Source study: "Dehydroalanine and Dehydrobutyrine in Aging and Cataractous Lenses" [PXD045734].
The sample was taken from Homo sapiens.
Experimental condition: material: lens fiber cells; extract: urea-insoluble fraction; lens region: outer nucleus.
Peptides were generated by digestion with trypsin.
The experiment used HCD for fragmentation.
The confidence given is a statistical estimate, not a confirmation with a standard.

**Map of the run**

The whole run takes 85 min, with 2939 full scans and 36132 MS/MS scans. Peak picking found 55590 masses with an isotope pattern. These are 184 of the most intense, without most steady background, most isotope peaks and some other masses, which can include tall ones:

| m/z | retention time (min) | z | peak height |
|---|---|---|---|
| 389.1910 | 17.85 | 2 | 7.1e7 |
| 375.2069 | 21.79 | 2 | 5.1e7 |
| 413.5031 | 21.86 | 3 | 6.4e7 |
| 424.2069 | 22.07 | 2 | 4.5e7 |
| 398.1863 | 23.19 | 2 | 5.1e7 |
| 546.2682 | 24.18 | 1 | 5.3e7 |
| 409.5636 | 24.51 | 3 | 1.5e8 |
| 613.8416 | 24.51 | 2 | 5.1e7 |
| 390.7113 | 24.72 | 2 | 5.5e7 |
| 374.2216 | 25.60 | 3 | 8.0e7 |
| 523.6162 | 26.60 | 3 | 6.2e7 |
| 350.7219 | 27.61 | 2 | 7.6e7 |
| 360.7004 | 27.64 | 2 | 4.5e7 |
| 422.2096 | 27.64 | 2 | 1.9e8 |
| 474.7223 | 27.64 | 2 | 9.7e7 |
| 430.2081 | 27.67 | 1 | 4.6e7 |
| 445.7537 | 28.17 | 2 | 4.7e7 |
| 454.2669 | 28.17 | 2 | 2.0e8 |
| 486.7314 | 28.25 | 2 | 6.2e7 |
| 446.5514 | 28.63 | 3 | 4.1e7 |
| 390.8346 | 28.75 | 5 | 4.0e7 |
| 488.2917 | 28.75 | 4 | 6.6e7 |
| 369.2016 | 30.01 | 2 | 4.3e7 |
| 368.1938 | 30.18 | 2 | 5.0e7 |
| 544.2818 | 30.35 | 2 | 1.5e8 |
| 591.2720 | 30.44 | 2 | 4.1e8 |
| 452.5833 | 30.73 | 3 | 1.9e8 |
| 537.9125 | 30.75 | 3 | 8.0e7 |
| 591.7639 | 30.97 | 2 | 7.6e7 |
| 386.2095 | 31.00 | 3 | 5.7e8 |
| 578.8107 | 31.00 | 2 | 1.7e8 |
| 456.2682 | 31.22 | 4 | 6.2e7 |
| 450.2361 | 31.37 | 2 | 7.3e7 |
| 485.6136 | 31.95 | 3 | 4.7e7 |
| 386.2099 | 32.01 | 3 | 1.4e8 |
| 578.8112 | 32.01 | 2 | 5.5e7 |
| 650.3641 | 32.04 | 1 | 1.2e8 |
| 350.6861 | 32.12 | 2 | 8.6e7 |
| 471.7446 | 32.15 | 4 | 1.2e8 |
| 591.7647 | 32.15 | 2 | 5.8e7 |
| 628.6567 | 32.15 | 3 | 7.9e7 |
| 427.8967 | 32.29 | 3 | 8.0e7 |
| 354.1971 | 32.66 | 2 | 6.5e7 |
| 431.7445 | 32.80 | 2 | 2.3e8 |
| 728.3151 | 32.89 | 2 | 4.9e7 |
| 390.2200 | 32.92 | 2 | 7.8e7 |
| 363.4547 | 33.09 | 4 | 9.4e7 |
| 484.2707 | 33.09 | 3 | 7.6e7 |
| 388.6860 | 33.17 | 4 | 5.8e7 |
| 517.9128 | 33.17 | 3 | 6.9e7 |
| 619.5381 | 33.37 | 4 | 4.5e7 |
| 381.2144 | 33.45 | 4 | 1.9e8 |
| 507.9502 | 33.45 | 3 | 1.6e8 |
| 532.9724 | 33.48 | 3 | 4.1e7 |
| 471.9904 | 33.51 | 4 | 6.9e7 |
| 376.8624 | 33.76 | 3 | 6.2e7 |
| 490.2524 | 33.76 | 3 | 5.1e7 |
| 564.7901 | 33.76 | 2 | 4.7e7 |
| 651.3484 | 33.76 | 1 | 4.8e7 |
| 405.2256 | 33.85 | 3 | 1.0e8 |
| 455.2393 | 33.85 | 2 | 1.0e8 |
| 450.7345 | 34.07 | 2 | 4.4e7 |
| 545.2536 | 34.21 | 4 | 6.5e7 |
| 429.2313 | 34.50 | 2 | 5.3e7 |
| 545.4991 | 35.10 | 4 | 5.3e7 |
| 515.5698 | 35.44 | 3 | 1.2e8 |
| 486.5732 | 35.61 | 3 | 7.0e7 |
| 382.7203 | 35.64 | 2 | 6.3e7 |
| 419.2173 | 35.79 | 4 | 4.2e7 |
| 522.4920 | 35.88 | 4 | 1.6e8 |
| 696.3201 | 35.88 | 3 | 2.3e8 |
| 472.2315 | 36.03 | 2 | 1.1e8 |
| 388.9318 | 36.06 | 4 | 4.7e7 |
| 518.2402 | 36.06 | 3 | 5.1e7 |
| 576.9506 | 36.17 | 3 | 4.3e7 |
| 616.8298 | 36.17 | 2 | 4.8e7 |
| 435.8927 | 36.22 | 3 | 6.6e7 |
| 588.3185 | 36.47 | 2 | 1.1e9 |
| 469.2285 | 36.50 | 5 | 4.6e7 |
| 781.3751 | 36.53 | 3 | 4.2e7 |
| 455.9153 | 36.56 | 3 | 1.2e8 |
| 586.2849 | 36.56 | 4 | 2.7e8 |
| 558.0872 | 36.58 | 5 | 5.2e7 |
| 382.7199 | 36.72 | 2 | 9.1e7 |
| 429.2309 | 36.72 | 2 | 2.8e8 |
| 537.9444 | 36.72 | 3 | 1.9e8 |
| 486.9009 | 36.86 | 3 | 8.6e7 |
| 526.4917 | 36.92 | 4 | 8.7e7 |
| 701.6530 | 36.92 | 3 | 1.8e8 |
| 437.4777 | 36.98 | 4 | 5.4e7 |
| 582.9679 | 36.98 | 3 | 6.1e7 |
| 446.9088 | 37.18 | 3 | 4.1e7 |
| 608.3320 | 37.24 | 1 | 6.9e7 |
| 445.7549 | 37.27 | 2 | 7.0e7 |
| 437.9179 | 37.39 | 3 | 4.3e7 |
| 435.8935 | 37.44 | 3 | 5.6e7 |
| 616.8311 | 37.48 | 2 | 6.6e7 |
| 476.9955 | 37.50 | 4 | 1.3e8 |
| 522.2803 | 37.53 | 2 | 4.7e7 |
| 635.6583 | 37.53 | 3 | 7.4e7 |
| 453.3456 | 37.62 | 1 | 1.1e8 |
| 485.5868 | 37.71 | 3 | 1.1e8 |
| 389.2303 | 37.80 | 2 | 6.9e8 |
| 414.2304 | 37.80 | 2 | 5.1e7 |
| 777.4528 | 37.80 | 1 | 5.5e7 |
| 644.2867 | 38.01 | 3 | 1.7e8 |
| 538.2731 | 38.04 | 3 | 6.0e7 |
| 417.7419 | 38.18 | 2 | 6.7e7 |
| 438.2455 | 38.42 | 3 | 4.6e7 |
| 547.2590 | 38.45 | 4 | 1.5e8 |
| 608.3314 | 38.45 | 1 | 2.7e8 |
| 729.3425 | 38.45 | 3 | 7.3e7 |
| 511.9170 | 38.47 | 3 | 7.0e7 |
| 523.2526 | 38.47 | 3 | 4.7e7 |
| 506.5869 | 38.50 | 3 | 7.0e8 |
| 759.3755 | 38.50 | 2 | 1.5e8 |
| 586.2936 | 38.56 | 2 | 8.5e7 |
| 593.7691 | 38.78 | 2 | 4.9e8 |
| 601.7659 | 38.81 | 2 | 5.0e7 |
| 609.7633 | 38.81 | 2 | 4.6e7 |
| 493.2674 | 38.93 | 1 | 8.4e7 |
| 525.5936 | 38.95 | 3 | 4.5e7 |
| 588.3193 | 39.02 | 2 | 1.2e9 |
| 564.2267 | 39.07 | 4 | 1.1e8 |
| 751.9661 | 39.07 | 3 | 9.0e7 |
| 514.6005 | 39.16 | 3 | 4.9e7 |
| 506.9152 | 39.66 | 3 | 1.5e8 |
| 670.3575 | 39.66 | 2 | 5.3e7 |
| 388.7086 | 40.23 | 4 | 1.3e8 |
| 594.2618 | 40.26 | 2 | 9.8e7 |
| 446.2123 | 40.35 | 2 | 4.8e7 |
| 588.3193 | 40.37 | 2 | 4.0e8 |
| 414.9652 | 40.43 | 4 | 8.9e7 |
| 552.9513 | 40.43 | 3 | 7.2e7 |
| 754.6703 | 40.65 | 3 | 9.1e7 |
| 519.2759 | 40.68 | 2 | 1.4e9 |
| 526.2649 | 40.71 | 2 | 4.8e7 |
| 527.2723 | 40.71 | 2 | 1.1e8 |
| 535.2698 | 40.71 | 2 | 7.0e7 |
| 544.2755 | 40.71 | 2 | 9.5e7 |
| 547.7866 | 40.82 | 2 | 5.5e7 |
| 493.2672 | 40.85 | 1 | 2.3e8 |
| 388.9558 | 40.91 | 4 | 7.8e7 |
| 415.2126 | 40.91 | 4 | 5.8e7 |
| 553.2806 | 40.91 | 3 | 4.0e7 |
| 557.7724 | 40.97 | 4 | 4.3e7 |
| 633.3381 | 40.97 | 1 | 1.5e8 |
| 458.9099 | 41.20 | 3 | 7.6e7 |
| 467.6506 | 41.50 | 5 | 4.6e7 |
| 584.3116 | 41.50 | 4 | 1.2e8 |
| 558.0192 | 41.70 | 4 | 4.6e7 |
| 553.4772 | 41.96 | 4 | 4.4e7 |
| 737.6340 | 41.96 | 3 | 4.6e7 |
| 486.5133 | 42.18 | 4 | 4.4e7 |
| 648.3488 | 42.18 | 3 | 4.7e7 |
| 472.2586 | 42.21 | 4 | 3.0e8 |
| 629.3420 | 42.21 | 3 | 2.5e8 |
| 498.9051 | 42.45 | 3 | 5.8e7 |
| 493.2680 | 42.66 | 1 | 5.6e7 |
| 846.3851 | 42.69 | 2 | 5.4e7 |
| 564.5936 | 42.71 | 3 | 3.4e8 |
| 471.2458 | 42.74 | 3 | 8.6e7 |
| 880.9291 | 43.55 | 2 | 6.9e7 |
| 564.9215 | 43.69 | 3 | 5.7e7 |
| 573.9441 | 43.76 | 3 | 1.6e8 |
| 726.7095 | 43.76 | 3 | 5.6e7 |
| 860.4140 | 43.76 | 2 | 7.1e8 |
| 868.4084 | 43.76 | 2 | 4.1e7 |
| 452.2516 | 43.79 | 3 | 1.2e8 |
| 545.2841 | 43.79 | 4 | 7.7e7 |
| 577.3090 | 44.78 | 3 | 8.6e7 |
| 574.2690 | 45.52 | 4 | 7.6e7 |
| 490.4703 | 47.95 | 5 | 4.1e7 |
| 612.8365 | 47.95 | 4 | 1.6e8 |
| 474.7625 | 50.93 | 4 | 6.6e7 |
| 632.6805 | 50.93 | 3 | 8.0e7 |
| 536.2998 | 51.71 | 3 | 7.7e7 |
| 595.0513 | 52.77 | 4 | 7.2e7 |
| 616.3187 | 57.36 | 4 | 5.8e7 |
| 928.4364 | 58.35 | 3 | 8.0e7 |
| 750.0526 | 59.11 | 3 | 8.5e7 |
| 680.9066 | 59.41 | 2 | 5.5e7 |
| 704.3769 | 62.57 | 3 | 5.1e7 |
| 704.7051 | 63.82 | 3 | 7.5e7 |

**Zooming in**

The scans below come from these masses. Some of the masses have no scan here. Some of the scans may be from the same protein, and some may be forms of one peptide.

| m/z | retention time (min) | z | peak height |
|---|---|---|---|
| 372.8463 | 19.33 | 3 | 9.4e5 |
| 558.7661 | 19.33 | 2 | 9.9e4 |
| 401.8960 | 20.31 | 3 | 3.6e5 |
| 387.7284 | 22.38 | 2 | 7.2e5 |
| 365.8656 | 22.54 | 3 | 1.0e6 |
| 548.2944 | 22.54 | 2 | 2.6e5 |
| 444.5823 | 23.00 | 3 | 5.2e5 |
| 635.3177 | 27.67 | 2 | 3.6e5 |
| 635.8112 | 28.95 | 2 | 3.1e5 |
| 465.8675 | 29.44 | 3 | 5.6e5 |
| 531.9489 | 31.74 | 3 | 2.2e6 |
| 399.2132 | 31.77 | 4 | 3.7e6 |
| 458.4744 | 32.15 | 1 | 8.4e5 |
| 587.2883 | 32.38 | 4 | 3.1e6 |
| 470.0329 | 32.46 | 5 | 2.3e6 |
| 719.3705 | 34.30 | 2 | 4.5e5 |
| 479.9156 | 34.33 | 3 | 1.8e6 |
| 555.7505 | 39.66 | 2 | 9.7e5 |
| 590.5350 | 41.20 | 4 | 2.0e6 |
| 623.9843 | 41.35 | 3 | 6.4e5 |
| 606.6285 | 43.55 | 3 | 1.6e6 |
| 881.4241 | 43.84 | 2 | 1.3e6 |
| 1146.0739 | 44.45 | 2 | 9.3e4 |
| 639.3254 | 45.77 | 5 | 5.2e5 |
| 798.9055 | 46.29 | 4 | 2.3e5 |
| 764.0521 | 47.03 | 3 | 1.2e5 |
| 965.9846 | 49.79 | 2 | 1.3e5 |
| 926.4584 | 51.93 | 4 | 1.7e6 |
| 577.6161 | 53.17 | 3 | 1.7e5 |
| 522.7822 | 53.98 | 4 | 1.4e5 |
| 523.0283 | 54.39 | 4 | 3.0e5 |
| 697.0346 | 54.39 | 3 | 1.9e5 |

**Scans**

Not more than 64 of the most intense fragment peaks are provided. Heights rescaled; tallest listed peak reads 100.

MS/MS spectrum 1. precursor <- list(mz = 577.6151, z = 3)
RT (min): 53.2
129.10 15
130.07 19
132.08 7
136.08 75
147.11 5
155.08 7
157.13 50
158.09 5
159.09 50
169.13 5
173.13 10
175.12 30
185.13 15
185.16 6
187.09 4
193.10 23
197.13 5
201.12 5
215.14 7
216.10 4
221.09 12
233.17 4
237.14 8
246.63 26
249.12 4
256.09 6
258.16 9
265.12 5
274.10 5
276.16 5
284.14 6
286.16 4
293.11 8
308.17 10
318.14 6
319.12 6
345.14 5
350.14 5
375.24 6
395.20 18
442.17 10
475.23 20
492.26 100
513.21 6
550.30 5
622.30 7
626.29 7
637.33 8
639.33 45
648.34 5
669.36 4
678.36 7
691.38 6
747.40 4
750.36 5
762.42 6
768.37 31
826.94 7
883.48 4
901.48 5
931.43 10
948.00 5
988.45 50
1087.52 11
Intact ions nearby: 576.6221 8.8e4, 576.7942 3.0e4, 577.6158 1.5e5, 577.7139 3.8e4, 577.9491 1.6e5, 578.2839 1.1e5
Ion assignments: {"y1": 175.12, "y3": 395.20, "y4": 492.26, "y4^2": 246.63, "y5": 639.33, "y6": 768.37, "y7": 931.43, "y8": 988.45, "y9": 1087.52, "b2": 185.13, "y1-NH3": 158.09, "y4-NH3": 475.23, "y5-NH3": 622.30, "y6-H2O": 750.36, "b6-H2O": 626.29, "a2": 157.13, "internal-PG": 155.08, "internal-GY-CO": 193.10, "internal-GY": 221.09, "internal-WV-CO": 258.16, "internal-YE-CO": 265.12, "internal-WV": 286.16, "internal-YE": 293.11, "internal-PGY": 318.14, "internal-GYE": 350.14, "imm. Y": 136.08, "imm. W": 159.09}
Match: AIN(+0.98)GTWVGYEFPGYR (fairly confident)
Protein: Beta-crystallin B3 (CRYBB3, P26998)

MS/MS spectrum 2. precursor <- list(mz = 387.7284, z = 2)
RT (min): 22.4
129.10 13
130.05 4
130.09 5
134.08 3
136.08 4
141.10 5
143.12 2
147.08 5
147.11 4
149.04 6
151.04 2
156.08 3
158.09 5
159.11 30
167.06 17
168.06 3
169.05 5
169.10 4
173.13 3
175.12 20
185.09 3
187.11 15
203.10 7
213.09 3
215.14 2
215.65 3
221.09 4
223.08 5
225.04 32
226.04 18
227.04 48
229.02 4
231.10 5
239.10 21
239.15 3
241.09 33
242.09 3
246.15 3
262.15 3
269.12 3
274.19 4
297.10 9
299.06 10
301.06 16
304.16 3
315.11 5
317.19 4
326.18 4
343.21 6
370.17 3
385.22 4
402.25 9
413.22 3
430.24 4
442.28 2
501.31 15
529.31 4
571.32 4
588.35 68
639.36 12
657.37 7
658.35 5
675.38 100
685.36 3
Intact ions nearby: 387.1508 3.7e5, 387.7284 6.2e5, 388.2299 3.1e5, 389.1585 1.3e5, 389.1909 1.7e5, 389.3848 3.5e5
Ion assignments: {"y1": 147.08, "y2": 246.15, "y3": 402.25, "y4": 501.31, "y5": 588.35, "y6": 675.38, "b2": 187.11, "b5": 529.31, "y1-NH3": 130.05, "y3-NH3": 385.22, "y5-NH3": 571.32, "y6-H2O": 657.37, "y6-NH3": 658.35, "b2-H2O": 169.10, "a2": 159.11, "internal-SVR": 343.21, "internal-SSVR": 430.24, "internal-SVRV": 442.28}
Match: VSSVRVQ (confident)
Protein: Beta-crystallin B2 (CRYBB2, P43320)

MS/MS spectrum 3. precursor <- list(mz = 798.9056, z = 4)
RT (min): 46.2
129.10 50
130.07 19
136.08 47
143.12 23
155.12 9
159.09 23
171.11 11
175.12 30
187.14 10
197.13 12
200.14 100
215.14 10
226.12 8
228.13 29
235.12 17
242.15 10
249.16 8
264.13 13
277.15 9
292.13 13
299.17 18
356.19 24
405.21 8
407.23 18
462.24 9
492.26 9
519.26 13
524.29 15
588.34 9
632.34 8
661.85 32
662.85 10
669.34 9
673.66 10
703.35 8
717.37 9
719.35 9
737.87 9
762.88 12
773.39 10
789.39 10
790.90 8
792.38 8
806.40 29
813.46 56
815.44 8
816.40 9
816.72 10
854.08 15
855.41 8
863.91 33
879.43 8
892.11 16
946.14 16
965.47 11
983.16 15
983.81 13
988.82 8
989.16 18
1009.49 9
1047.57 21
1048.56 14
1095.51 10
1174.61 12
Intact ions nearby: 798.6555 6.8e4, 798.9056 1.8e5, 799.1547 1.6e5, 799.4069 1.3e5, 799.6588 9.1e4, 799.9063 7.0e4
Ion assignments: no ion series assigned
Match: unidentified

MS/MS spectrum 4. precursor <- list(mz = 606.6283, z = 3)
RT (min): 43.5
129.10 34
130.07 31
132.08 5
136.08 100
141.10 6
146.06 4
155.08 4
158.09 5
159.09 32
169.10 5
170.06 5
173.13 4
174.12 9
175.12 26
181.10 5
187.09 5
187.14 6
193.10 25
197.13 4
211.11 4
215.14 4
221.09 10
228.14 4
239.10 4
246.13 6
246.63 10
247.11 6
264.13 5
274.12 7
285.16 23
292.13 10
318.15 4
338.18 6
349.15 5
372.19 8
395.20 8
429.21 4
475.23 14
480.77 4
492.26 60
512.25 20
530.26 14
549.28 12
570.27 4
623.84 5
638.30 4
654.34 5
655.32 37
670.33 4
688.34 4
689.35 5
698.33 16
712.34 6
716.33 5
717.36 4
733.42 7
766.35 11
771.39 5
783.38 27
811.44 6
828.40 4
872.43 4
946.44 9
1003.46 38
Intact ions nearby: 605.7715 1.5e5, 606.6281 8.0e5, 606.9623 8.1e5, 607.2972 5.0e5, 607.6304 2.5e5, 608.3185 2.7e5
Ion assignments: {"y1": 175.12, "y2": 338.18, "y3": 395.20, "y4": 492.26, "y4^2": 246.63, "y5": 655.32, "y6": 783.38, "y7": 946.44, "y8": 1003.46, "b2": 285.16, "b3": 372.19, "b4": 429.21, "b5": 530.26, "b6": 716.33, "b8": 872.43, "y1-NH3": 158.09, "y4-NH3": 475.23, "y5-NH3": 638.30, "y6-NH3": 766.35, "b5-H2O": 512.25, "b6-H2O": 698.33, "a1": 129.10, "a6": 688.34, "internal-PG": 155.08, "internal-GY-CO": 193.10, "internal-GY": 221.09, "internal-YQ-CO": 264.13, "internal-YQ": 292.13, "internal-YPG": 318.15, "internal-GYQ": 349.15, "imm. Y": 136.08, "imm. W": 159.09}
Match: (+57.02)-VQSGTWVGYQYPGYR (leaning)
Protein: Beta-crystallin B2 (CRYBB2, P43320), if the peptide is right

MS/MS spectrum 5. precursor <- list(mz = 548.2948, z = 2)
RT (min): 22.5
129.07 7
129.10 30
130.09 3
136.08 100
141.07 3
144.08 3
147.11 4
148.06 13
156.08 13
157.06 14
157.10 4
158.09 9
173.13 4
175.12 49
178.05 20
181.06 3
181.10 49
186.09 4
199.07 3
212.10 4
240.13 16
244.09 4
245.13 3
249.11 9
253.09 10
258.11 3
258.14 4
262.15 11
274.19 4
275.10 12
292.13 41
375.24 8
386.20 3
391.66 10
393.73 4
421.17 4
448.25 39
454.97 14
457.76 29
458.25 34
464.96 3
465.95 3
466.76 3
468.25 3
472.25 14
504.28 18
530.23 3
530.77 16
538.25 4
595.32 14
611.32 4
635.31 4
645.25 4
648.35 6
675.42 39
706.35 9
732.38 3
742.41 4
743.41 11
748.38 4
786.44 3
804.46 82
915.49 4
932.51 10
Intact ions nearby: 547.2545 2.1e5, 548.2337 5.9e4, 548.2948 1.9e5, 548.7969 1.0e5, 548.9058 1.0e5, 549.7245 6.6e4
Ion assignments: {"y1": 175.12, "y2": 274.19, "y4": 448.25, "y6": 675.42, "y7": 804.46, "y8": 932.51, "y8^2": 466.76, "b2": 292.13, "b3": 421.17, "y1-NH3": 158.09, "y7-H2O": 786.44, "y7-H2O^2": 393.73, "y8-NH3": 915.49, "y8-H2O^2": 457.76, "y8-NH3^2": 458.25, "b2-NH3": 275.10, "internal-EK-H2O": 240.13, "internal-QE": 258.11, "internal-EK": 258.14, "internal-QEK": 386.20, "imm. Y": 136.08}
Match: YQEKVSSVR (confident)
Protein: Beta-crystallin B2 (CRYBB2, P43320)

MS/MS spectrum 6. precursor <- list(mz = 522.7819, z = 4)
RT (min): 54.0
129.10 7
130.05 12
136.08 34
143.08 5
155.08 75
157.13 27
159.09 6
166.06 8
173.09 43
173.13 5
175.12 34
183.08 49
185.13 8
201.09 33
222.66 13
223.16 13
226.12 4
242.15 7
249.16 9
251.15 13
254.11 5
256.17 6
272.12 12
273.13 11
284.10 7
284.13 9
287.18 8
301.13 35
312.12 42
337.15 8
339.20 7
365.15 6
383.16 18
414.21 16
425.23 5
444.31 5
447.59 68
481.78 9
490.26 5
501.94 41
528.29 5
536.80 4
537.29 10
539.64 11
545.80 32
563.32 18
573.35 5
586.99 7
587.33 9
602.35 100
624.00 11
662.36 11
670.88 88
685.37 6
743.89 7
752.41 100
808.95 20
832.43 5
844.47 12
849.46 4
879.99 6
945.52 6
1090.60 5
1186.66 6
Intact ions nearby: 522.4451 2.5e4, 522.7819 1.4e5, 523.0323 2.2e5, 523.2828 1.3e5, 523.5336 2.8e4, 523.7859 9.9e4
Ion assignments: {"y1": 175.12, "y3": 444.31, "y3^2": 222.66, "y4": 573.35, "y4^2": 287.18, "y6": 849.46, "y6^2": 425.23, "y7^2": 481.78, "y8": 1090.60, "y8^2": 545.80, "y9^2": 602.35, "y10^2": 670.88, "y10^3": 447.59, "y11^2": 752.41, "y11^3": 501.94, "y12^2": 808.95, "y12^3": 539.64, "y13^2": 844.47, "y13^3": 563.32, "y14^2": 879.99, "y14^3": 586.99, "b2": 201.09, "y5-NH3": 685.37, "y6-NH3": 832.43, "y7-NH3": 945.52, "y8-H2O^2": 536.80, "y8-NH3^2": 537.29, "y9-NH3": 1186.66, "y10-NH3^2": 662.36, "y11-NH3^2": 743.89, "b2-H2O": 183.08, "b3-H2O": 312.12, "b4-H2O": 383.16, "a2": 173.09, "internal-AA": 143.08, "internal-AI-CO": 157.13, "internal-AI": 185.13, "internal-HL-CO": 223.16, "internal-LQ": 242.15, "internal-HL": 251.15, "internal-AEA-H2O": 254.11, "internal-AAI": 256.17, "internal-AEA": 272.12, "internal-YH-CO": 273.13, "internal-YH": 301.13, "internal-IYH": 414.21, "imm. Y": 136.08, "y14^3 iso1": 587.33}
Match: EAEAAIYHLQLFEELRR (confident)
Protein: Pyruvate kinase PKM (PKM, P14618)

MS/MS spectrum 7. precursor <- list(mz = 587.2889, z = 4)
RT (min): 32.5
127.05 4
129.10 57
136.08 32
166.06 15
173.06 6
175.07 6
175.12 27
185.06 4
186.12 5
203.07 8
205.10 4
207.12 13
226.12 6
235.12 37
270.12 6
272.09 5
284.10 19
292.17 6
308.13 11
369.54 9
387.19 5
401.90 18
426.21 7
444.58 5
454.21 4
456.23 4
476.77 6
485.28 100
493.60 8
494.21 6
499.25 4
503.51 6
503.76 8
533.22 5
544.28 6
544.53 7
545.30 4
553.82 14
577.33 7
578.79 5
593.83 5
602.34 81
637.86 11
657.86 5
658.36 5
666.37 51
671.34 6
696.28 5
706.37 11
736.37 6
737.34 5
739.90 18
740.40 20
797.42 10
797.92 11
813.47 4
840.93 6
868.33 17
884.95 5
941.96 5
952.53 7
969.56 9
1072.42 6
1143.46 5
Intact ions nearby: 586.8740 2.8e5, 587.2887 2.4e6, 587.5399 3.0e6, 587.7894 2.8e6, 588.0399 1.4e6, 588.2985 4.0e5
Ion assignments: {"y1": 175.12, "y8": 969.56, "y8^2": 485.28, "y9^2": 553.82, "y9^3": 369.54, "y10^2": 602.34, "y10^3": 401.90, "y11^2": 637.86, "y12^2": 666.37, "y12^3": 444.58, "y13^2": 739.90, "y13^3": 493.60, "y14^2": 797.42, "y15^2": 840.93, "y17^2": 941.96, "y18^4": 503.51, "b2": 173.06, "b8": 868.33, "b10": 1072.42, "b11": 1143.46, "y8-NH3": 952.53, "y8-NH3^2": 476.77, "y9-NH3^2": 545.30, "y10-NH3^2": 593.83, "y12-NH3^2": 657.86, "a3": 308.13, "internal-SS": 175.07, "internal-DS-H2O": 185.06, "internal-DS": 203.07, "internal-FG": 205.10, "internal-PH-CO": 207.12, "internal-PQ": 226.12, "internal-PH": 235.12, "internal-YK": 292.17, "imm. Y": 136.08, "y18^4 iso1": 503.76, "y12-NH3^2 iso1": 658.36, "y13^2 iso1": 740.40, "y14^2 iso1": 797.92}
Match: GDYKDSSDFGAPHPQVQSVRR (confident)
Protein: Beta-crystallin B2 (CRYBB2, P43320)

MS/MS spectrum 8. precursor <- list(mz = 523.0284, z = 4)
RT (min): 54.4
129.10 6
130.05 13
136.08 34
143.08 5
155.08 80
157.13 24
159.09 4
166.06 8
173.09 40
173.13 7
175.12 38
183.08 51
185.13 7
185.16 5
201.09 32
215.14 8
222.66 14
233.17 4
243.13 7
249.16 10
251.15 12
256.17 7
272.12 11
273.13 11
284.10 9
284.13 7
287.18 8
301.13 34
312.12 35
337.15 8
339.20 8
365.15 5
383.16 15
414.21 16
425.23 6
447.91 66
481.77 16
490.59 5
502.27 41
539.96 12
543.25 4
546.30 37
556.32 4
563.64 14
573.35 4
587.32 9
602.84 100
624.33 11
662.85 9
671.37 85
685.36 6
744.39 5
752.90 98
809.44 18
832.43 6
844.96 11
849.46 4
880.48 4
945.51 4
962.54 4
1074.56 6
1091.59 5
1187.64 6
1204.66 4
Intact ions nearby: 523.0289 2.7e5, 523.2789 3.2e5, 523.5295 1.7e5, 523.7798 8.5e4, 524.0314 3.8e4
Compared with scan 6, this peptide measures about 0.99 Da heavier. Recurring here: that scan's b2, y1, y3^2, y4, y4^2, y6, y6^2 and y7^2. Moved by the same mass, divided by the ion's charge: scan 6's y8 to 1091.59, y8^2 to 546.30, y9^2 to 602.84, y10^2 to 671.37, y10^3 to 447.91.
Ion assignments: {"y1": 175.12, "y3^2": 222.66, "y4": 573.35, "y4^2": 287.18, "y6": 849.46, "y6^2": 425.23, "y7": 962.54, "y7^2": 481.77, "y8": 1091.59, "y8^2": 546.30, "y9": 1204.66, "y9^2": 602.84, "y10^2": 671.37, "y10^3": 447.91, "y11^2": 752.90, "y11^3": 502.27, "y12^2": 809.44, "y12^3": 539.96, "y13^2": 844.96, "y13^3": 563.64, "y14^2": 880.48, "y14^3": 587.32, "b2": 201.09, "y4-NH3": 556.32, "y5-NH3": 685.36, "y6-NH3": 832.43, "y7-NH3": 945.51, "y8-NH3": 1074.56, "y9-NH3": 1187.64, "y10-NH3^2": 662.85, "y11-NH3^2": 744.39, "b2-H2O": 183.08, "b3-H2O": 312.12, "b4-H2O": 383.16, "a2": 173.09, "internal-AA": 143.08, "internal-AI-CO": 157.13, "internal-AI": 185.13, "internal-LQ(+0.98)-CO": 215.14, "internal-LQ(+0.98)": 243.13, "internal-HL": 251.15, "internal-AAI": 256.17, "internal-AEA": 272.12, "internal-YH-CO": 273.13, "internal-YH": 301.13, "internal-IYH": 414.21, "internal-YHLQ(+0.98)": 543.25, "imm. Y": 136.08}
Match: EAEAAIYHLQ(+0.98)LFEELRR (confident)
Protein: Pyruvate kinase PKM (PKM, P14618)

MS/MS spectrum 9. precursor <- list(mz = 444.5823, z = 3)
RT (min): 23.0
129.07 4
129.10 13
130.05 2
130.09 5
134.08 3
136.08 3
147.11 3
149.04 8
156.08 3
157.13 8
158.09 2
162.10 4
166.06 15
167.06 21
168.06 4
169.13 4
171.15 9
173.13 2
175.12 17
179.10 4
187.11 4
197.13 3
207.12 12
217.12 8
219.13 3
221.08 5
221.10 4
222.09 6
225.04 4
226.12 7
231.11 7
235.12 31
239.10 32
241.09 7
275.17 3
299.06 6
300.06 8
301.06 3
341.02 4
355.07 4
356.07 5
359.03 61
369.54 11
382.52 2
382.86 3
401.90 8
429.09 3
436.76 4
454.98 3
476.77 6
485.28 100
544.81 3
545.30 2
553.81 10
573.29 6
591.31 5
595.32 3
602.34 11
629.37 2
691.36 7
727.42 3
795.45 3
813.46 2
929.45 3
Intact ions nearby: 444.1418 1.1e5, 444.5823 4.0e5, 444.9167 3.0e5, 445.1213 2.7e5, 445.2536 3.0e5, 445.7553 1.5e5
Compared with scan 7, this peptide measures about 1014.40 Da lighter. The peaks in common include scan 7's y1, y8^2, y9^2, y9^3, y10^2 and y10^3.
Ion assignments: {"y1": 175.12, "y7^2": 436.76, "y8^2": 485.28, "y9^2": 553.81, "y9^3": 369.54, "y10^2": 602.34, "y10^3": 401.90, "b2": 129.07, "b3": 226.12, "y1-NH3": 158.09, "y6-NH3": 727.42, "y8-NH3^2": 476.77, "y9-H2O^2": 544.81, "y9-NH3^2": 545.30}
Match: GAPHPQVQSVRR (leaning)
Protein: Beta-crystallin B2 (CRYBB2, P43320), if the peptide is right

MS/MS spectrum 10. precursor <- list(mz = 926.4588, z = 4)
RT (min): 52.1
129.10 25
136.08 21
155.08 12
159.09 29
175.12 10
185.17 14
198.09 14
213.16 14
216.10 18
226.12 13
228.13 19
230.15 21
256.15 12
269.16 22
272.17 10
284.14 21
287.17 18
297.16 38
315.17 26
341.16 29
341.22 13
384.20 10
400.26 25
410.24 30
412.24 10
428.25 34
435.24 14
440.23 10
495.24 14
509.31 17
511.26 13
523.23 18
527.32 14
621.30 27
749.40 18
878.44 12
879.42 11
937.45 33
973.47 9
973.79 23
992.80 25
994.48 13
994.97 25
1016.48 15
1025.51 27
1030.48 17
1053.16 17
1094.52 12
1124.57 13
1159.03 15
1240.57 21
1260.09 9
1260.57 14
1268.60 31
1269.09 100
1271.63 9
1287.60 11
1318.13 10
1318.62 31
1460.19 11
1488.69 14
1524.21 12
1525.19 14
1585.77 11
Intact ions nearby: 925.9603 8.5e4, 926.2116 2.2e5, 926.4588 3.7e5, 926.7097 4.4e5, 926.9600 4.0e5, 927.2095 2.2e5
Ion assignments: {"y1": 175.12, "y2": 272.17, "y3": 435.24, "y5": 621.30, "y6": 749.40, "y7": 878.44, "y8": 1025.51, "y9": 1124.57, "y10": 1271.63, "y13": 1585.77, "y15^2": 937.45, "y16^2": 994.97, "y17^2": 1030.48, "y18^2": 1094.52, "y19^2": 1159.03, "y20^2": 1240.57, "y21^2": 1269.09, "y22^2": 1318.62, "y22^3": 879.42, "y24^2": 1460.19, "y24^3": 973.79, "y25^2": 1488.69, "y25^3": 992.80, "y26^2": 1524.21, "y26^3": 1016.48, "b3": 216.10, "b4": 315.17, "b5": 428.25, "b6": 527.32, "y21-H2O^2": 1260.09, "y21-NH3^2": 1260.57, "b3-H2O": 198.09, "b4-H2O": 297.16, "b5-H2O": 410.24, "b6-H2O": 509.31, "a4": 287.17, "a5": 400.26, "internal-GP": 155.08, "internal-VL-CO": 185.17, "internal-VL": 213.16, "internal-AGP": 226.12, "internal-VQ": 228.13, "internal-PW-CO": 256.15, "internal-PW": 284.14, "internal-GPW": 341.16, "internal-LVQ": 341.22, "internal-GPWV": 440.23, "imm. Y": 136.08, "imm. W": 159.09}
Match: AGSVLVQAGPWVGYEQAN(+0.98)C(+57.02)KGEQFVFEKGEYPR via the M+1 peak (fairly confident)
Protein: Beta-crystallin B2 (CRYBB2, P43320)

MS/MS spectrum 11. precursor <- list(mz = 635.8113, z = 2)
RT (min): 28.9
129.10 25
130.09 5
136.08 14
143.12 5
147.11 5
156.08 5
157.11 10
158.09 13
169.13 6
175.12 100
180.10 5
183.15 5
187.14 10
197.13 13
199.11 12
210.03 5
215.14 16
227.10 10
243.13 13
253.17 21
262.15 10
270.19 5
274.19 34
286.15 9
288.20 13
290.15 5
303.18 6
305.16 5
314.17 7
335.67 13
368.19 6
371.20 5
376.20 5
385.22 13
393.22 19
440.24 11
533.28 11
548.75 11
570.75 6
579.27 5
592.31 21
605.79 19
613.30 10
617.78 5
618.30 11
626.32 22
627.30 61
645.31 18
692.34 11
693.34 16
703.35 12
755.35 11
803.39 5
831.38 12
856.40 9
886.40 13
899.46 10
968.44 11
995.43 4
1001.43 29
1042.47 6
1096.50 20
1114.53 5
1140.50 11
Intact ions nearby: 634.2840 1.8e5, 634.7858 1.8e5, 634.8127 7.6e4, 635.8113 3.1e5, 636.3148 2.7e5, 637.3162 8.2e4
Ion assignments: {"y1": 175.12, "y2": 303.18, "y3": 440.24, "y4": 626.32, "y5": 755.35, "y6": 886.40, "y7": 1001.43, "y8^2": 579.27, "b2": 270.19, "b3": 385.22, "b5": 645.31, "b6": 831.38, "b7": 968.44, "b8": 1096.50, "b8^2": 548.75, "y1-H2O": 157.11, "y1-NH3": 158.09, "y2-NH3": 286.15, "y8-NH3": 1140.50, "y8-NH3^2": 570.75, "b2-NH3": 253.17, "b3-NH3": 368.19, "a6": 803.39, "p-NH3^2": 627.30}
Match: IRDMQ(+0.98)WHQR (confident)
Protein: Beta-crystallin B2 (CRYBB2, P43320)

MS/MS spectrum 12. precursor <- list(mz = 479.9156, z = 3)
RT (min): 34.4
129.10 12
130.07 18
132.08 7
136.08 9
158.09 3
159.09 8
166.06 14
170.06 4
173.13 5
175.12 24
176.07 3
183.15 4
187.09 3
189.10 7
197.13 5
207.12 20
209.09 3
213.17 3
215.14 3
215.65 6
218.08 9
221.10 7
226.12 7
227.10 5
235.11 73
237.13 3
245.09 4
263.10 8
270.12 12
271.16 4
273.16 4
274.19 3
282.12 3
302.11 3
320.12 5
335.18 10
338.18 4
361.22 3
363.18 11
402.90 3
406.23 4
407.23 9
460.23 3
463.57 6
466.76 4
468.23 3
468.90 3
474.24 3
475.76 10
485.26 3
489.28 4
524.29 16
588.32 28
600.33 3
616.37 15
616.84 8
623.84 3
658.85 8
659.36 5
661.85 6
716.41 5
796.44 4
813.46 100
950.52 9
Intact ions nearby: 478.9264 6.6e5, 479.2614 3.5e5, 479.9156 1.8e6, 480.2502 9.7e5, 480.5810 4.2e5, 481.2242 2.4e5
Ion assignments: {"y1": 175.12, "y2": 274.19, "y3": 361.22, "y4": 489.28, "y6": 716.41, "y7": 813.46, "y7^2": 407.23, "y8": 950.52, "y8^2": 475.76, "y9^2": 524.29, "y11^2": 588.32, "y12^2": 661.85, "b2": 263.10, "b3": 320.12, "y1-NH3": 158.09, "y7-NH3": 796.44, "y8-H2O^2": 466.76, "b2-H2O": 245.09, "b3-H2O": 302.11, "a2": 235.11, "p-NH3^3": 474.24, "internal-PQ": 226.12, "internal-HPQ": 363.18, "internal-PHPQ": 460.23}
Match: DFGAPHPQVQSVR (confident)
Protein: Beta-crystallin B2 (CRYBB2, P43320)

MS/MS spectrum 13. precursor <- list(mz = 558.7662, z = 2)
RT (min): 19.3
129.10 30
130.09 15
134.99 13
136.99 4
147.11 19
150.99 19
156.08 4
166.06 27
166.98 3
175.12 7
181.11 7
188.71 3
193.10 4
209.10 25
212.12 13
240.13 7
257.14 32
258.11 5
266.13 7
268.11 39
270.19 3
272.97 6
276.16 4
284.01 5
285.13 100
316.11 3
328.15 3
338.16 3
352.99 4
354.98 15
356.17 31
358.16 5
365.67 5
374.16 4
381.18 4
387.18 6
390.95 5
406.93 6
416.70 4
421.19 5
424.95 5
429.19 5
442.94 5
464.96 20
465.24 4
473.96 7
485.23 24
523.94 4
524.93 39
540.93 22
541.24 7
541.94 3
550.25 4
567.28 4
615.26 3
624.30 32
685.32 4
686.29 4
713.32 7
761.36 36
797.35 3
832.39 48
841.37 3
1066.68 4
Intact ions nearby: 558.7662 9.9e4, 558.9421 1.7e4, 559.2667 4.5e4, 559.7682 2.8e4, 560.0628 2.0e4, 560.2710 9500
Ion assignments: {"y1": 147.11, "y2": 276.16, "y4": 567.28, "y5": 624.30, "y6": 761.36, "y6^2": 381.18, "y7": 832.39, "y7^2": 416.70, "y8^2": 485.23, "b2": 285.13, "b3": 356.17, "b5": 550.25, "b6": 713.32, "b7": 841.37, "b7^2": 421.19, "y1-H2O": 129.10, "y1-NH3": 130.09, "y3-NH3": 387.18, "b3-H2O": 338.16, "a2": 257.14, "a6": 685.32, "internal-HA-CO": 181.11, "internal-HA": 209.10, "internal-QE": 258.11, "internal-AHG": 266.13, "internal-AHGY": 429.19}
Match: FHAHGYQEK (confident)
Protein: Beta-crystallin B2 (CRYBB2, P43320)

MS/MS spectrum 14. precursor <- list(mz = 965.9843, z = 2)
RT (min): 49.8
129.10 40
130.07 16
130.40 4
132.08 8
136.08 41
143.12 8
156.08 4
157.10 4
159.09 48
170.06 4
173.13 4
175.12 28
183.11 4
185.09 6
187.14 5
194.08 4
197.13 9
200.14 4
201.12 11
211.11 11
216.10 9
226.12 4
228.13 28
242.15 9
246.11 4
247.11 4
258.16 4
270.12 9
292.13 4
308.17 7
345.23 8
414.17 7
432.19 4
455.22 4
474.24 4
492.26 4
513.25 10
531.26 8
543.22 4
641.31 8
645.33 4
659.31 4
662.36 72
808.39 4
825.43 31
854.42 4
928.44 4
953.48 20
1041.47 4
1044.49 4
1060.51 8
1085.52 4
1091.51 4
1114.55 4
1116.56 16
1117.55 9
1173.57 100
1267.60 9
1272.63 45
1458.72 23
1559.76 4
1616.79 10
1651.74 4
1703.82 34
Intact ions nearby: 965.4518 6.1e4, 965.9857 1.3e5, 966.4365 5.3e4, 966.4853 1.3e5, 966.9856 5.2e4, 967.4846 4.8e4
Ion assignments: {"y3": 345.23, "y6": 662.36, "y7": 825.43, "y8": 953.48, "y10": 1173.57, "y11": 1272.63, "y12": 1458.72, "y13": 1559.76, "y14": 1616.79, "y15": 1703.82, "b2": 228.13, "b6": 659.31, "y6-NH3": 645.33, "y7-NH3": 808.39, "b2-NH3": 211.11, "b5-H2O": 455.22, "b6-H2O": 641.31, "a2": 200.14, "internal-VG-CO": 129.10, "internal-VG": 157.10, "internal-QS": 216.10, "internal-SGT": 246.11, "internal-YQ": 292.13, "internal-SGTW": 432.19, "internal-PGYR": 474.24, "imm. Y": 136.08, "imm. W": 159.09}
Match: VQSGTWVGYQYPGYRGL (confident)
Protein: Beta-crystallin B2 (CRYBB2, P43320)

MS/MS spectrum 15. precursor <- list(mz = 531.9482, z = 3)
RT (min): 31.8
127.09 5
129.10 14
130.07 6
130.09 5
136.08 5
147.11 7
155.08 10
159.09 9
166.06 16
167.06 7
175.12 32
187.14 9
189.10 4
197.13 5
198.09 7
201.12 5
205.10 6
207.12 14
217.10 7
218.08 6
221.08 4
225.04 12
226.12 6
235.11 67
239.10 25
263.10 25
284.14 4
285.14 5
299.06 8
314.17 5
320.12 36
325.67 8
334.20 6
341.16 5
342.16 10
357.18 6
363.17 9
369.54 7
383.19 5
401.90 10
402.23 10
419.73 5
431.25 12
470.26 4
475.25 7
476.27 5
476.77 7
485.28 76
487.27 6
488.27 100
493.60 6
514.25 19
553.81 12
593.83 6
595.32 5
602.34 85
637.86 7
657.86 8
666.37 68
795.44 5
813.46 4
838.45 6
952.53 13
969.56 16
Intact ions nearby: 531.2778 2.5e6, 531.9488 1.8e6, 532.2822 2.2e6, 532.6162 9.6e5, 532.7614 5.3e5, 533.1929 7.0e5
Compared with scan 12, the neutral mass is about 156.10 Da heavier. Recurring here: scan 12's b2, b3 and y1. Shifted by that mass, divided by the ion's charge: that scan's y7 to 969.56 (y8 here), y7^2 to 485.28 (y8^2 here), y8^2 to 553.81 (y9^2 here), y9^2 to 602.34 (y10^2 here), y11^2 to 666.37 (y12^2 here).
Ion assignments: {"y1": 175.12, "y8": 969.56, "y8^2": 485.28, "y9^2": 553.81, "y10^2": 602.34, "y11^2": 637.86, "y12^2": 666.37, "y13^3": 493.60, "b2": 263.10, "b3": 320.12, "y8-NH3": 952.53, "y8-NH3^2": 476.77, "y10-NH3^2": 593.83, "y12-NH3^2": 657.86, "a2": 235.11, "internal-FG": 205.10, "internal-PQ": 226.12}
Match: DFGAPHPQVQSVRR (fairly confident)
Protein: Beta-crystallin B2 (CRYBB2, P43320)

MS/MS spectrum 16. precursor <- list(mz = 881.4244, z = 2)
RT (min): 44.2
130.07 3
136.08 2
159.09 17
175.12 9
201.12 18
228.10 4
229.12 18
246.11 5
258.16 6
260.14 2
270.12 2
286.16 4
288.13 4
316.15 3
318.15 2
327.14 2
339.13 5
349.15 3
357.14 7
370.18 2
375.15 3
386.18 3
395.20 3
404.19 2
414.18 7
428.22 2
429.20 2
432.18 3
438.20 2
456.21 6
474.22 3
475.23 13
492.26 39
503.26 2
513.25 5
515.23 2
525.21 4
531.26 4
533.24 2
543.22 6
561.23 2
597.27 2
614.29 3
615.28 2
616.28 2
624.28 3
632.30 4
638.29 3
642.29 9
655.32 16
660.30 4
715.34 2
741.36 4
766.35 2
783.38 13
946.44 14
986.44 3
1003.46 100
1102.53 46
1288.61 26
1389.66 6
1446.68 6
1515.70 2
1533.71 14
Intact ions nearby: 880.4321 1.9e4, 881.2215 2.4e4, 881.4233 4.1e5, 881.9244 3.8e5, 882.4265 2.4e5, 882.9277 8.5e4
Ion assignments: {"y1": 175.12, "y3": 395.20, "y4": 492.26, "y5": 655.32, "y6": 783.38, "y7": 946.44, "y8": 1003.46, "y9": 1102.53, "y10": 1288.61, "y11": 1389.66, "y12": 1446.68, "y13": 1533.71, "b2": 229.12, "b3": 316.15, "b5": 474.22, "b6": 660.30, "y4-NH3": 475.23, "y5-NH3": 638.29, "y6-NH3": 766.35, "y8-NH3": 986.44, "y13-H2O": 1515.70, "b5-H2O": 456.21, "b6-H2O": 642.29, "b7-H2O": 741.36, "a2": 201.12, "a6": 632.30, "internal-SGT-H2O": 228.10, "internal-SGT": 246.11, "internal-WV-CO": 258.16, "internal-TW-CO": 260.14, "internal-TW-H2O": 270.12, "internal-WV": 286.16, "internal-TW": 288.13, "internal-YPG": 318.15, "internal-GYQ": 349.15, "internal-Q(+0.98)SGT": 375.15, "imm. Y": 136.08, "imm. W": 159.09}
Match: VQ(+0.98)SGTWVGYQYPGYR (confident)
Protein: Beta-crystallin B2 (CRYBB2, P43320)

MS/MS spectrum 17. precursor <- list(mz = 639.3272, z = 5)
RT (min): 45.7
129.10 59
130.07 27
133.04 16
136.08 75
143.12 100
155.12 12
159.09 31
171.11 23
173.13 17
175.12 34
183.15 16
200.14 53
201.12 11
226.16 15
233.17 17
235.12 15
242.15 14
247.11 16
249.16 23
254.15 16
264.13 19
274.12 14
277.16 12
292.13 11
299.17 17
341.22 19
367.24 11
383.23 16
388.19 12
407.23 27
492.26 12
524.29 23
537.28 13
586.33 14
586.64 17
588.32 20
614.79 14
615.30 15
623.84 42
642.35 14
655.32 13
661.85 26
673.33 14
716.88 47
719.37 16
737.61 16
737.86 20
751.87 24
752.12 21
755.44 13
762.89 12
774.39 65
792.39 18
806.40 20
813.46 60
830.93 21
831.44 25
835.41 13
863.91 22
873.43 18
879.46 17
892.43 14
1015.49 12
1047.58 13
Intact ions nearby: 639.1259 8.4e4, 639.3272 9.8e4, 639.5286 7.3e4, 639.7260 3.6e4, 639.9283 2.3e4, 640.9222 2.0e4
Ion assignments: {"y1": 175.12, "y7": 813.46, "y7^2": 407.23, "y9": 1047.58, "y9^2": 524.29, "y11^2": 588.32, "y12^2": 661.85, "y13^2": 719.37, "y14^2": 762.89, "y15^2": 806.40, "y16^2": 863.91, "y23^3": 873.43, "b2": 171.11, "b3": 299.17, "b17^3": 673.33, "a2": 143.12, "imm. Y": 136.08}
Match: GLQYLLEK(+58.01)GDYKDSSDFGAPHPQVQSVR (doubtful); else GLQYLLEKGDYK(+58.01)DSSDFGAPHPQVQSVR (doubtful)
Positional isomers that this scan does not fully resolve.
Protein: Beta-crystallin B2 (CRYBB2, P43320), if the peptide is right

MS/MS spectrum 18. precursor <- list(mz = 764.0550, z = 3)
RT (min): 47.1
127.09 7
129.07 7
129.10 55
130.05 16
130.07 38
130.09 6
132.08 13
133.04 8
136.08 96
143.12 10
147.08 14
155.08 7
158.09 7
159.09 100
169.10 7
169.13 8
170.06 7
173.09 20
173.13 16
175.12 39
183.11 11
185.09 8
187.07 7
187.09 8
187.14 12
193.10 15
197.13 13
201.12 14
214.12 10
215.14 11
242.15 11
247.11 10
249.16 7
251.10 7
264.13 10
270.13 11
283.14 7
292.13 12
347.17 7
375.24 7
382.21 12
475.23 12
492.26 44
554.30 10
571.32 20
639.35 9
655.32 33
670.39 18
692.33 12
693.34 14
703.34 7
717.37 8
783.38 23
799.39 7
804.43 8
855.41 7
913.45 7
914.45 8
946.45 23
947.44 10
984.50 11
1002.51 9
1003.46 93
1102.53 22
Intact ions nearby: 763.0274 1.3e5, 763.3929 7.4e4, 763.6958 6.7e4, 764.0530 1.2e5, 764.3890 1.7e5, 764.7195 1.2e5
Ion assignments: {"y1": 175.12, "y4": 492.26, "y5": 655.32, "y6": 783.38, "y7": 946.45, "y8": 1003.46, "y9": 1102.53, "y1-NH3": 158.09, "y4-NH3": 475.23, "b2-H2O": 169.10, "internal-PG-CO": 127.09, "internal-PG": 155.08, "internal-YQ-CO": 264.13, "internal-YQ": 292.13, "imm. Y": 136.08, "imm. W": 159.09}
Match: VSSVRVQSGTWVGYQYPGYR via the M+1 peak (leaning); else VSSVRVQ(+0.98)SGTWVGYQYPGYR (doubtful)
Either deamidation, or the instrument picked a heavier isotope.
Protein: Beta-crystallin B2 (CRYBB2, P43320)

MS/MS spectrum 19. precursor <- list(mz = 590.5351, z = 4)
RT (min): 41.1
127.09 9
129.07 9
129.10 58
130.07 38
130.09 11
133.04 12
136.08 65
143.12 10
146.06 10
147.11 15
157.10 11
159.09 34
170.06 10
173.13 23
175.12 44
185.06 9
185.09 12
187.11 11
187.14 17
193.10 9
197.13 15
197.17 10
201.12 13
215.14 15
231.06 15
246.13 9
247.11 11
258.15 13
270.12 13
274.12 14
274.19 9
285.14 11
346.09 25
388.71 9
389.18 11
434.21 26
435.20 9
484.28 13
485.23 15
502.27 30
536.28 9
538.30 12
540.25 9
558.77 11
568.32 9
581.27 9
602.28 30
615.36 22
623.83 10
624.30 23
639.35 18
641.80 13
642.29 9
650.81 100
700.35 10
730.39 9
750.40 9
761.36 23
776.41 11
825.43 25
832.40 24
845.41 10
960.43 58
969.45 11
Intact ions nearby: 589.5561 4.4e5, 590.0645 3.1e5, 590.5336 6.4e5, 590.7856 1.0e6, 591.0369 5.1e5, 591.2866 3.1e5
Compared with scan 13, the neutral mass is about 1242.59 Da heavier. Recurring here: that scan's y1, y5, y6, y7 and y8^2.
Ion assignments: {"y1": 147.11, "y5": 624.30, "y6": 761.36, "y7": 832.40, "y8": 969.45, "y8^2": 485.23, "y9^2": 558.77, "y10^2": 602.28, "y11^2": 650.81, "y11^3": 434.21, "y12^2": 700.35, "b3": 389.18, "b4": 502.27, "b5": 615.36, "b6": 730.39, "b7": 845.41, "b8": 960.43, "y1-H2O": 129.10, "y1-NH3": 130.09, "y2-H2O": 258.15, "y11-H2O^2": 641.80, "y11-NH3^2": 642.29, "internal-PS-CO": 157.10, "internal-PS": 185.09, "internal-VP": 197.13, "internal-DD": 231.06, "internal-FH": 285.14, "internal-DDD": 346.09, "internal-PSFHA": 540.25, "imm. Y": 136.08}
Match: KMEIIDDDVPSFHAHGYQEK (confident)
Protein: Beta-crystallin B2 (CRYBB2, P43320)

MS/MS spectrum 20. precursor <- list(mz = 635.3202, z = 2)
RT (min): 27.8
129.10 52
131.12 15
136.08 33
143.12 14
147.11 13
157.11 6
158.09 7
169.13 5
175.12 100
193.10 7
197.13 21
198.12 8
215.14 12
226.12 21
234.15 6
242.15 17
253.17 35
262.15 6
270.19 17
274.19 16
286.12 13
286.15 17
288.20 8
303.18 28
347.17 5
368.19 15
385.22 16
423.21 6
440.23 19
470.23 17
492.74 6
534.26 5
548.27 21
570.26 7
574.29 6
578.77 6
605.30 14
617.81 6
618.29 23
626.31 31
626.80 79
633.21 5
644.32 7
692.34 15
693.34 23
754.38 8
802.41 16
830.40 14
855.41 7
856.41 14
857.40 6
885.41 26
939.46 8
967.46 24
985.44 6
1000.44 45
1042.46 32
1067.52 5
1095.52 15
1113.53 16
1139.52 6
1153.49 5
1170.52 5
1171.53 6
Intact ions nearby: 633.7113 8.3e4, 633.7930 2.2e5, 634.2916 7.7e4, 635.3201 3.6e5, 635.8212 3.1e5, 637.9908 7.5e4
Against scan 11, the neutral mass is about 0.98 Da lighter. Shared peaks include that scan's b2, b3, y1, y2, y3 and y4. Moved by the same mass, divided by the ion's charge: scan 11's b5 to 644.32, b6 to 830.40, b7 to 967.46, b8 to 1095.52, b8^2 to 548.27.
Ion assignments: {"y1": 175.12, "y2": 303.18, "y3": 440.23, "y4": 626.31, "y5": 754.38, "y6": 885.41, "y7": 1000.44, "y8^2": 578.77, "b2": 270.19, "b3": 385.22, "b5": 644.32, "b6": 830.40, "b7": 967.46, "b8": 1095.52, "b8^2": 548.27, "y1-H2O": 157.11, "y1-NH3": 158.09, "y2-NH3": 286.15, "y3-NH3": 423.21, "y8-NH3": 1139.52, "y8-NH3^2": 570.26, "b2-NH3": 253.17, "b3-NH3": 368.19, "a6": 802.41, "a7": 939.46, "a8": 1067.52, "p-NH3^2": 626.80}
Match: IRDMQWHQR (confident)
Protein: Beta-crystallin B2 (CRYBB2, P43320)

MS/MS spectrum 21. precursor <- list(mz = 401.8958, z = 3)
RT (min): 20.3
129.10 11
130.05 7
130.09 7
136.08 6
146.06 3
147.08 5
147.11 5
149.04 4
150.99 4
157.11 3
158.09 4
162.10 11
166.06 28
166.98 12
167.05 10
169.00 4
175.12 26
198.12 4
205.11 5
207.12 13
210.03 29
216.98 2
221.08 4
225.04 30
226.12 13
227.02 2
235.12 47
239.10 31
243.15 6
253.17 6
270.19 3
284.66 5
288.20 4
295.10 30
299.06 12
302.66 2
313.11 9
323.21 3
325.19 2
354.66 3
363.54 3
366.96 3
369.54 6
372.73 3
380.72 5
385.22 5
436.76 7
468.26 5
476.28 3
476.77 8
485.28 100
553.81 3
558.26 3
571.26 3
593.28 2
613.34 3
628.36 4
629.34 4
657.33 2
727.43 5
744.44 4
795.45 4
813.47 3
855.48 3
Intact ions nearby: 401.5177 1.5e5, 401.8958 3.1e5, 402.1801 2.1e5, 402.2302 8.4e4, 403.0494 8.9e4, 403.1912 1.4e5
Compared with scan 15, the neutral mass is about 390.16 Da lighter. The peaks in common include that scan's y1, y8^2 and y9^2.
Ion assignments: {"y1": 175.12, "y6": 744.44, "y6^2": 372.73, "y7^2": 436.76, "y8^2": 485.28, "y9^2": 553.81, "y9^3": 369.54, "b2": 235.12, "y1-H2O": 157.11, "y1-NH3": 158.09, "y5-NH3": 628.36, "y6-NH3": 727.43, "y7-NH3": 855.48, "y8-H2O^2": 476.28, "y8-NH3^2": 476.77, "a2": 207.12, "internal-PQV": 325.19}
Match: PHPQVQSVRR (confident)
Protein: Beta-crystallin B2 (CRYBB2, P43320)

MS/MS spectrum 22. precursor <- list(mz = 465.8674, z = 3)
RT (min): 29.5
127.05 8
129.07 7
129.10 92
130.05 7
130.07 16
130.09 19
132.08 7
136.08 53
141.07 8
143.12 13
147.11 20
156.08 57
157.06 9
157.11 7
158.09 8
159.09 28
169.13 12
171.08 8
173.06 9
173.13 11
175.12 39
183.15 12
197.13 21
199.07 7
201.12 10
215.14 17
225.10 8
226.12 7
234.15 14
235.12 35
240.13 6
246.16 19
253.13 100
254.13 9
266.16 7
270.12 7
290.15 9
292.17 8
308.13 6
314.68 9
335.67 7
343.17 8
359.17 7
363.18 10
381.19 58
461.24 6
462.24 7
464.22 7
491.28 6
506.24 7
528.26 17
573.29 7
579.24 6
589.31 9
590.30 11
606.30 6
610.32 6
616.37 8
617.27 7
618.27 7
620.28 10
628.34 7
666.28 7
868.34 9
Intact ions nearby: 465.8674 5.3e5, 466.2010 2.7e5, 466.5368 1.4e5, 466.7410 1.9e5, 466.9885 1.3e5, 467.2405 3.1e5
Ion assignments: {"y1": 156.08, "y2": 253.13, "y4": 381.19, "y5": 528.26, "b2": 173.06, "b4": 464.22, "b5": 579.24, "b6": 666.28, "b8": 868.34, "y2-H2O": 235.12, "a3": 308.13, "internal-GAP": 226.12, "imm. Y": 136.08}
Match: GDYKDSSDFGAPH (confident)
Protein: Beta-crystallin B2 (CRYBB2, P43320)

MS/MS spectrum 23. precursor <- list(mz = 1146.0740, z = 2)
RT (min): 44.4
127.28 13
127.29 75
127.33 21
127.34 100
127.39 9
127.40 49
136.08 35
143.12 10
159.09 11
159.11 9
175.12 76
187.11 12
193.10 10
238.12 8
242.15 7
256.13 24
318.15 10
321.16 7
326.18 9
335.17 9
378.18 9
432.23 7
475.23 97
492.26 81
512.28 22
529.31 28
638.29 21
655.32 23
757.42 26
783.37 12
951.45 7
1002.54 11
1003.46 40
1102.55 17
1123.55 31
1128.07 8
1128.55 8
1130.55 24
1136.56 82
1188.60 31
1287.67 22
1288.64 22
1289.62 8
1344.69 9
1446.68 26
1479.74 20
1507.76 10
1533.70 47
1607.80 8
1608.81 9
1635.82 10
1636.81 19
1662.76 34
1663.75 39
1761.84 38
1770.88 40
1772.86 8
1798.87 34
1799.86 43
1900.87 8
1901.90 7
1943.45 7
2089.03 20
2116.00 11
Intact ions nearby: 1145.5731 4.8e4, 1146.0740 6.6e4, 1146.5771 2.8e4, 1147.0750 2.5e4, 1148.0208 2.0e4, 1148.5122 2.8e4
Ion assignments: {"y1": 175.12, "y4": 492.26, "y5": 655.32, "y6": 783.37, "y8": 1003.46, "y9": 1102.55, "y12": 1446.68, "y13": 1533.70, "y14": 1662.76, "y15": 1761.84, "b2": 187.11, "b5": 529.31, "b7": 757.42, "b11": 1188.60, "b12": 1287.67, "b13": 1344.69, "b14": 1507.76, "b15": 1635.82, "b16": 1798.87, "b19": 2116.00, "y2-NH3": 321.16, "y3-NH3": 378.18, "y4-NH3": 475.23, "y5-NH3": 638.29, "y16-NH3": 1900.87, "b3-H2O": 256.13, "b5-NH3": 512.28, "a2": 159.11, "a16": 1770.88, "p-H2O^2": 1136.56, "internal-YPG": 318.15, "imm. Y": 136.08, "imm. W": 159.09, "b15 iso1": 1636.81, "y14 iso1": 1663.75, "b16 iso1": 1799.86}
Match: VSSVRVQ(+0.98)SGTWVGYQYPGYR via the M+1 peak (fairly confident)
Protein: Beta-crystallin B2 (CRYBB2, P43320)

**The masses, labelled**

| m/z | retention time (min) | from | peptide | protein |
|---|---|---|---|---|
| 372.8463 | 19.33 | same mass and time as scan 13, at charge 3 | FHAHGYQEK | CRYBB2 |
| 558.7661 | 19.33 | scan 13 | FHAHGYQEK | CRYBB2 |
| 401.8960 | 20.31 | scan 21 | PHPQVQSVRR | CRYBB2 |
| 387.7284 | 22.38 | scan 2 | VSSVRVQ | CRYBB2 |
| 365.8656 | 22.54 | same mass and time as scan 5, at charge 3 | YQEKVSSVR | CRYBB2 |
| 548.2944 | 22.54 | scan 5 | YQEKVSSVR | CRYBB2 |
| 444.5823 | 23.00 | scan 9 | GAPHPQVQSVRR (uncertain) | CRYBB2, if the peptide is right |
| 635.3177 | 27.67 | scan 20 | IRDMQWHQR | CRYBB2 |
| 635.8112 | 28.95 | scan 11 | IRDMQ(+0.98)WHQR | CRYBB2 |
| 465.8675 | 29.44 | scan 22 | GDYKDSSDFGAPH | CRYBB2 |
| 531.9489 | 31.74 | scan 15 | DFGAPHPQVQSVRR | CRYBB2 |
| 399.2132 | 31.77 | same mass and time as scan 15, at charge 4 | DFGAPHPQVQSVRR | CRYBB2 |
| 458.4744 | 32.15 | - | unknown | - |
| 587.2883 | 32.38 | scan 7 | GDYKDSSDFGAPHPQVQSVRR | CRYBB2 |
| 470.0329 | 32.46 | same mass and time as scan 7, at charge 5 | GDYKDSSDFGAPHPQVQSVRR | CRYBB2 |
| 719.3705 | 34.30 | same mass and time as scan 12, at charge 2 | DFGAPHPQVQSVR | CRYBB2 |
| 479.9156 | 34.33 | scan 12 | DFGAPHPQVQSVR | CRYBB2 |
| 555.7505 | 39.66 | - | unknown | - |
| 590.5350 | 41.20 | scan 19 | KMEIIDDDVPSFHAHGYQEK | CRYBB2 |
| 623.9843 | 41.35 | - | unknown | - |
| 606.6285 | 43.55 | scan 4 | (+57.02)-VQSGTWVGYQYPGYR (uncertain) | CRYBB2, if the peptide is right |
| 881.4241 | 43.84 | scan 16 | VQ(+0.98)SGTWVGYQYPGYR | CRYBB2 |
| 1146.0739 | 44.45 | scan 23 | VSSVRVQ(+0.98)SGTWVGYQYPGYR via the M+1 peak | CRYBB2 |
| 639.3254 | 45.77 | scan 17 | GLQYLLEK(+58.01)GDYKDSSDFGAPHPQVQSVR (only a guess) | CRYBB2, if the peptide is right |
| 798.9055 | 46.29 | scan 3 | unknown | - |
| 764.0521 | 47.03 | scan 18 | VSSVRVQSGTWVGYQYPGYR via the M+1 peak (uncertain) | CRYBB2 |
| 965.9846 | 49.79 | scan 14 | VQSGTWVGYQYPGYRGL | CRYBB2 |
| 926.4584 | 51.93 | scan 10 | AGSVLVQAGPWVGYEQAN(+0.98)C(+57.02)KGEQFVFEKGEYPR via the M+1 peak | CRYBB2 |
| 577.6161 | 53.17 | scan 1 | AIN(+0.98)GTWVGYEFPGYR | CRYBB3 |
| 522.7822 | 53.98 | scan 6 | EAEAAIYHLQLFEELRR | PKM |
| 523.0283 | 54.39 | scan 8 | EAEAAIYHLQ(+0.98)LFEELRR | PKM |
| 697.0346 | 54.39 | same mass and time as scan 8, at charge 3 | EAEAAIYHLQ(+0.98)LFEELRR | PKM |

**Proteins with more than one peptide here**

- Scans 2, 5, 7, 10, 11, 12, 13, 14, 15, 16, 18, 19, 20, 21, 22 and 23: 14 peptides of Beta-crystallin B2 (CRYBB2, P43320). These scans cover residues 49-81, 121-162 and 169-198 of its 205 residues. Scans 4, 9 and 17 may belong here too.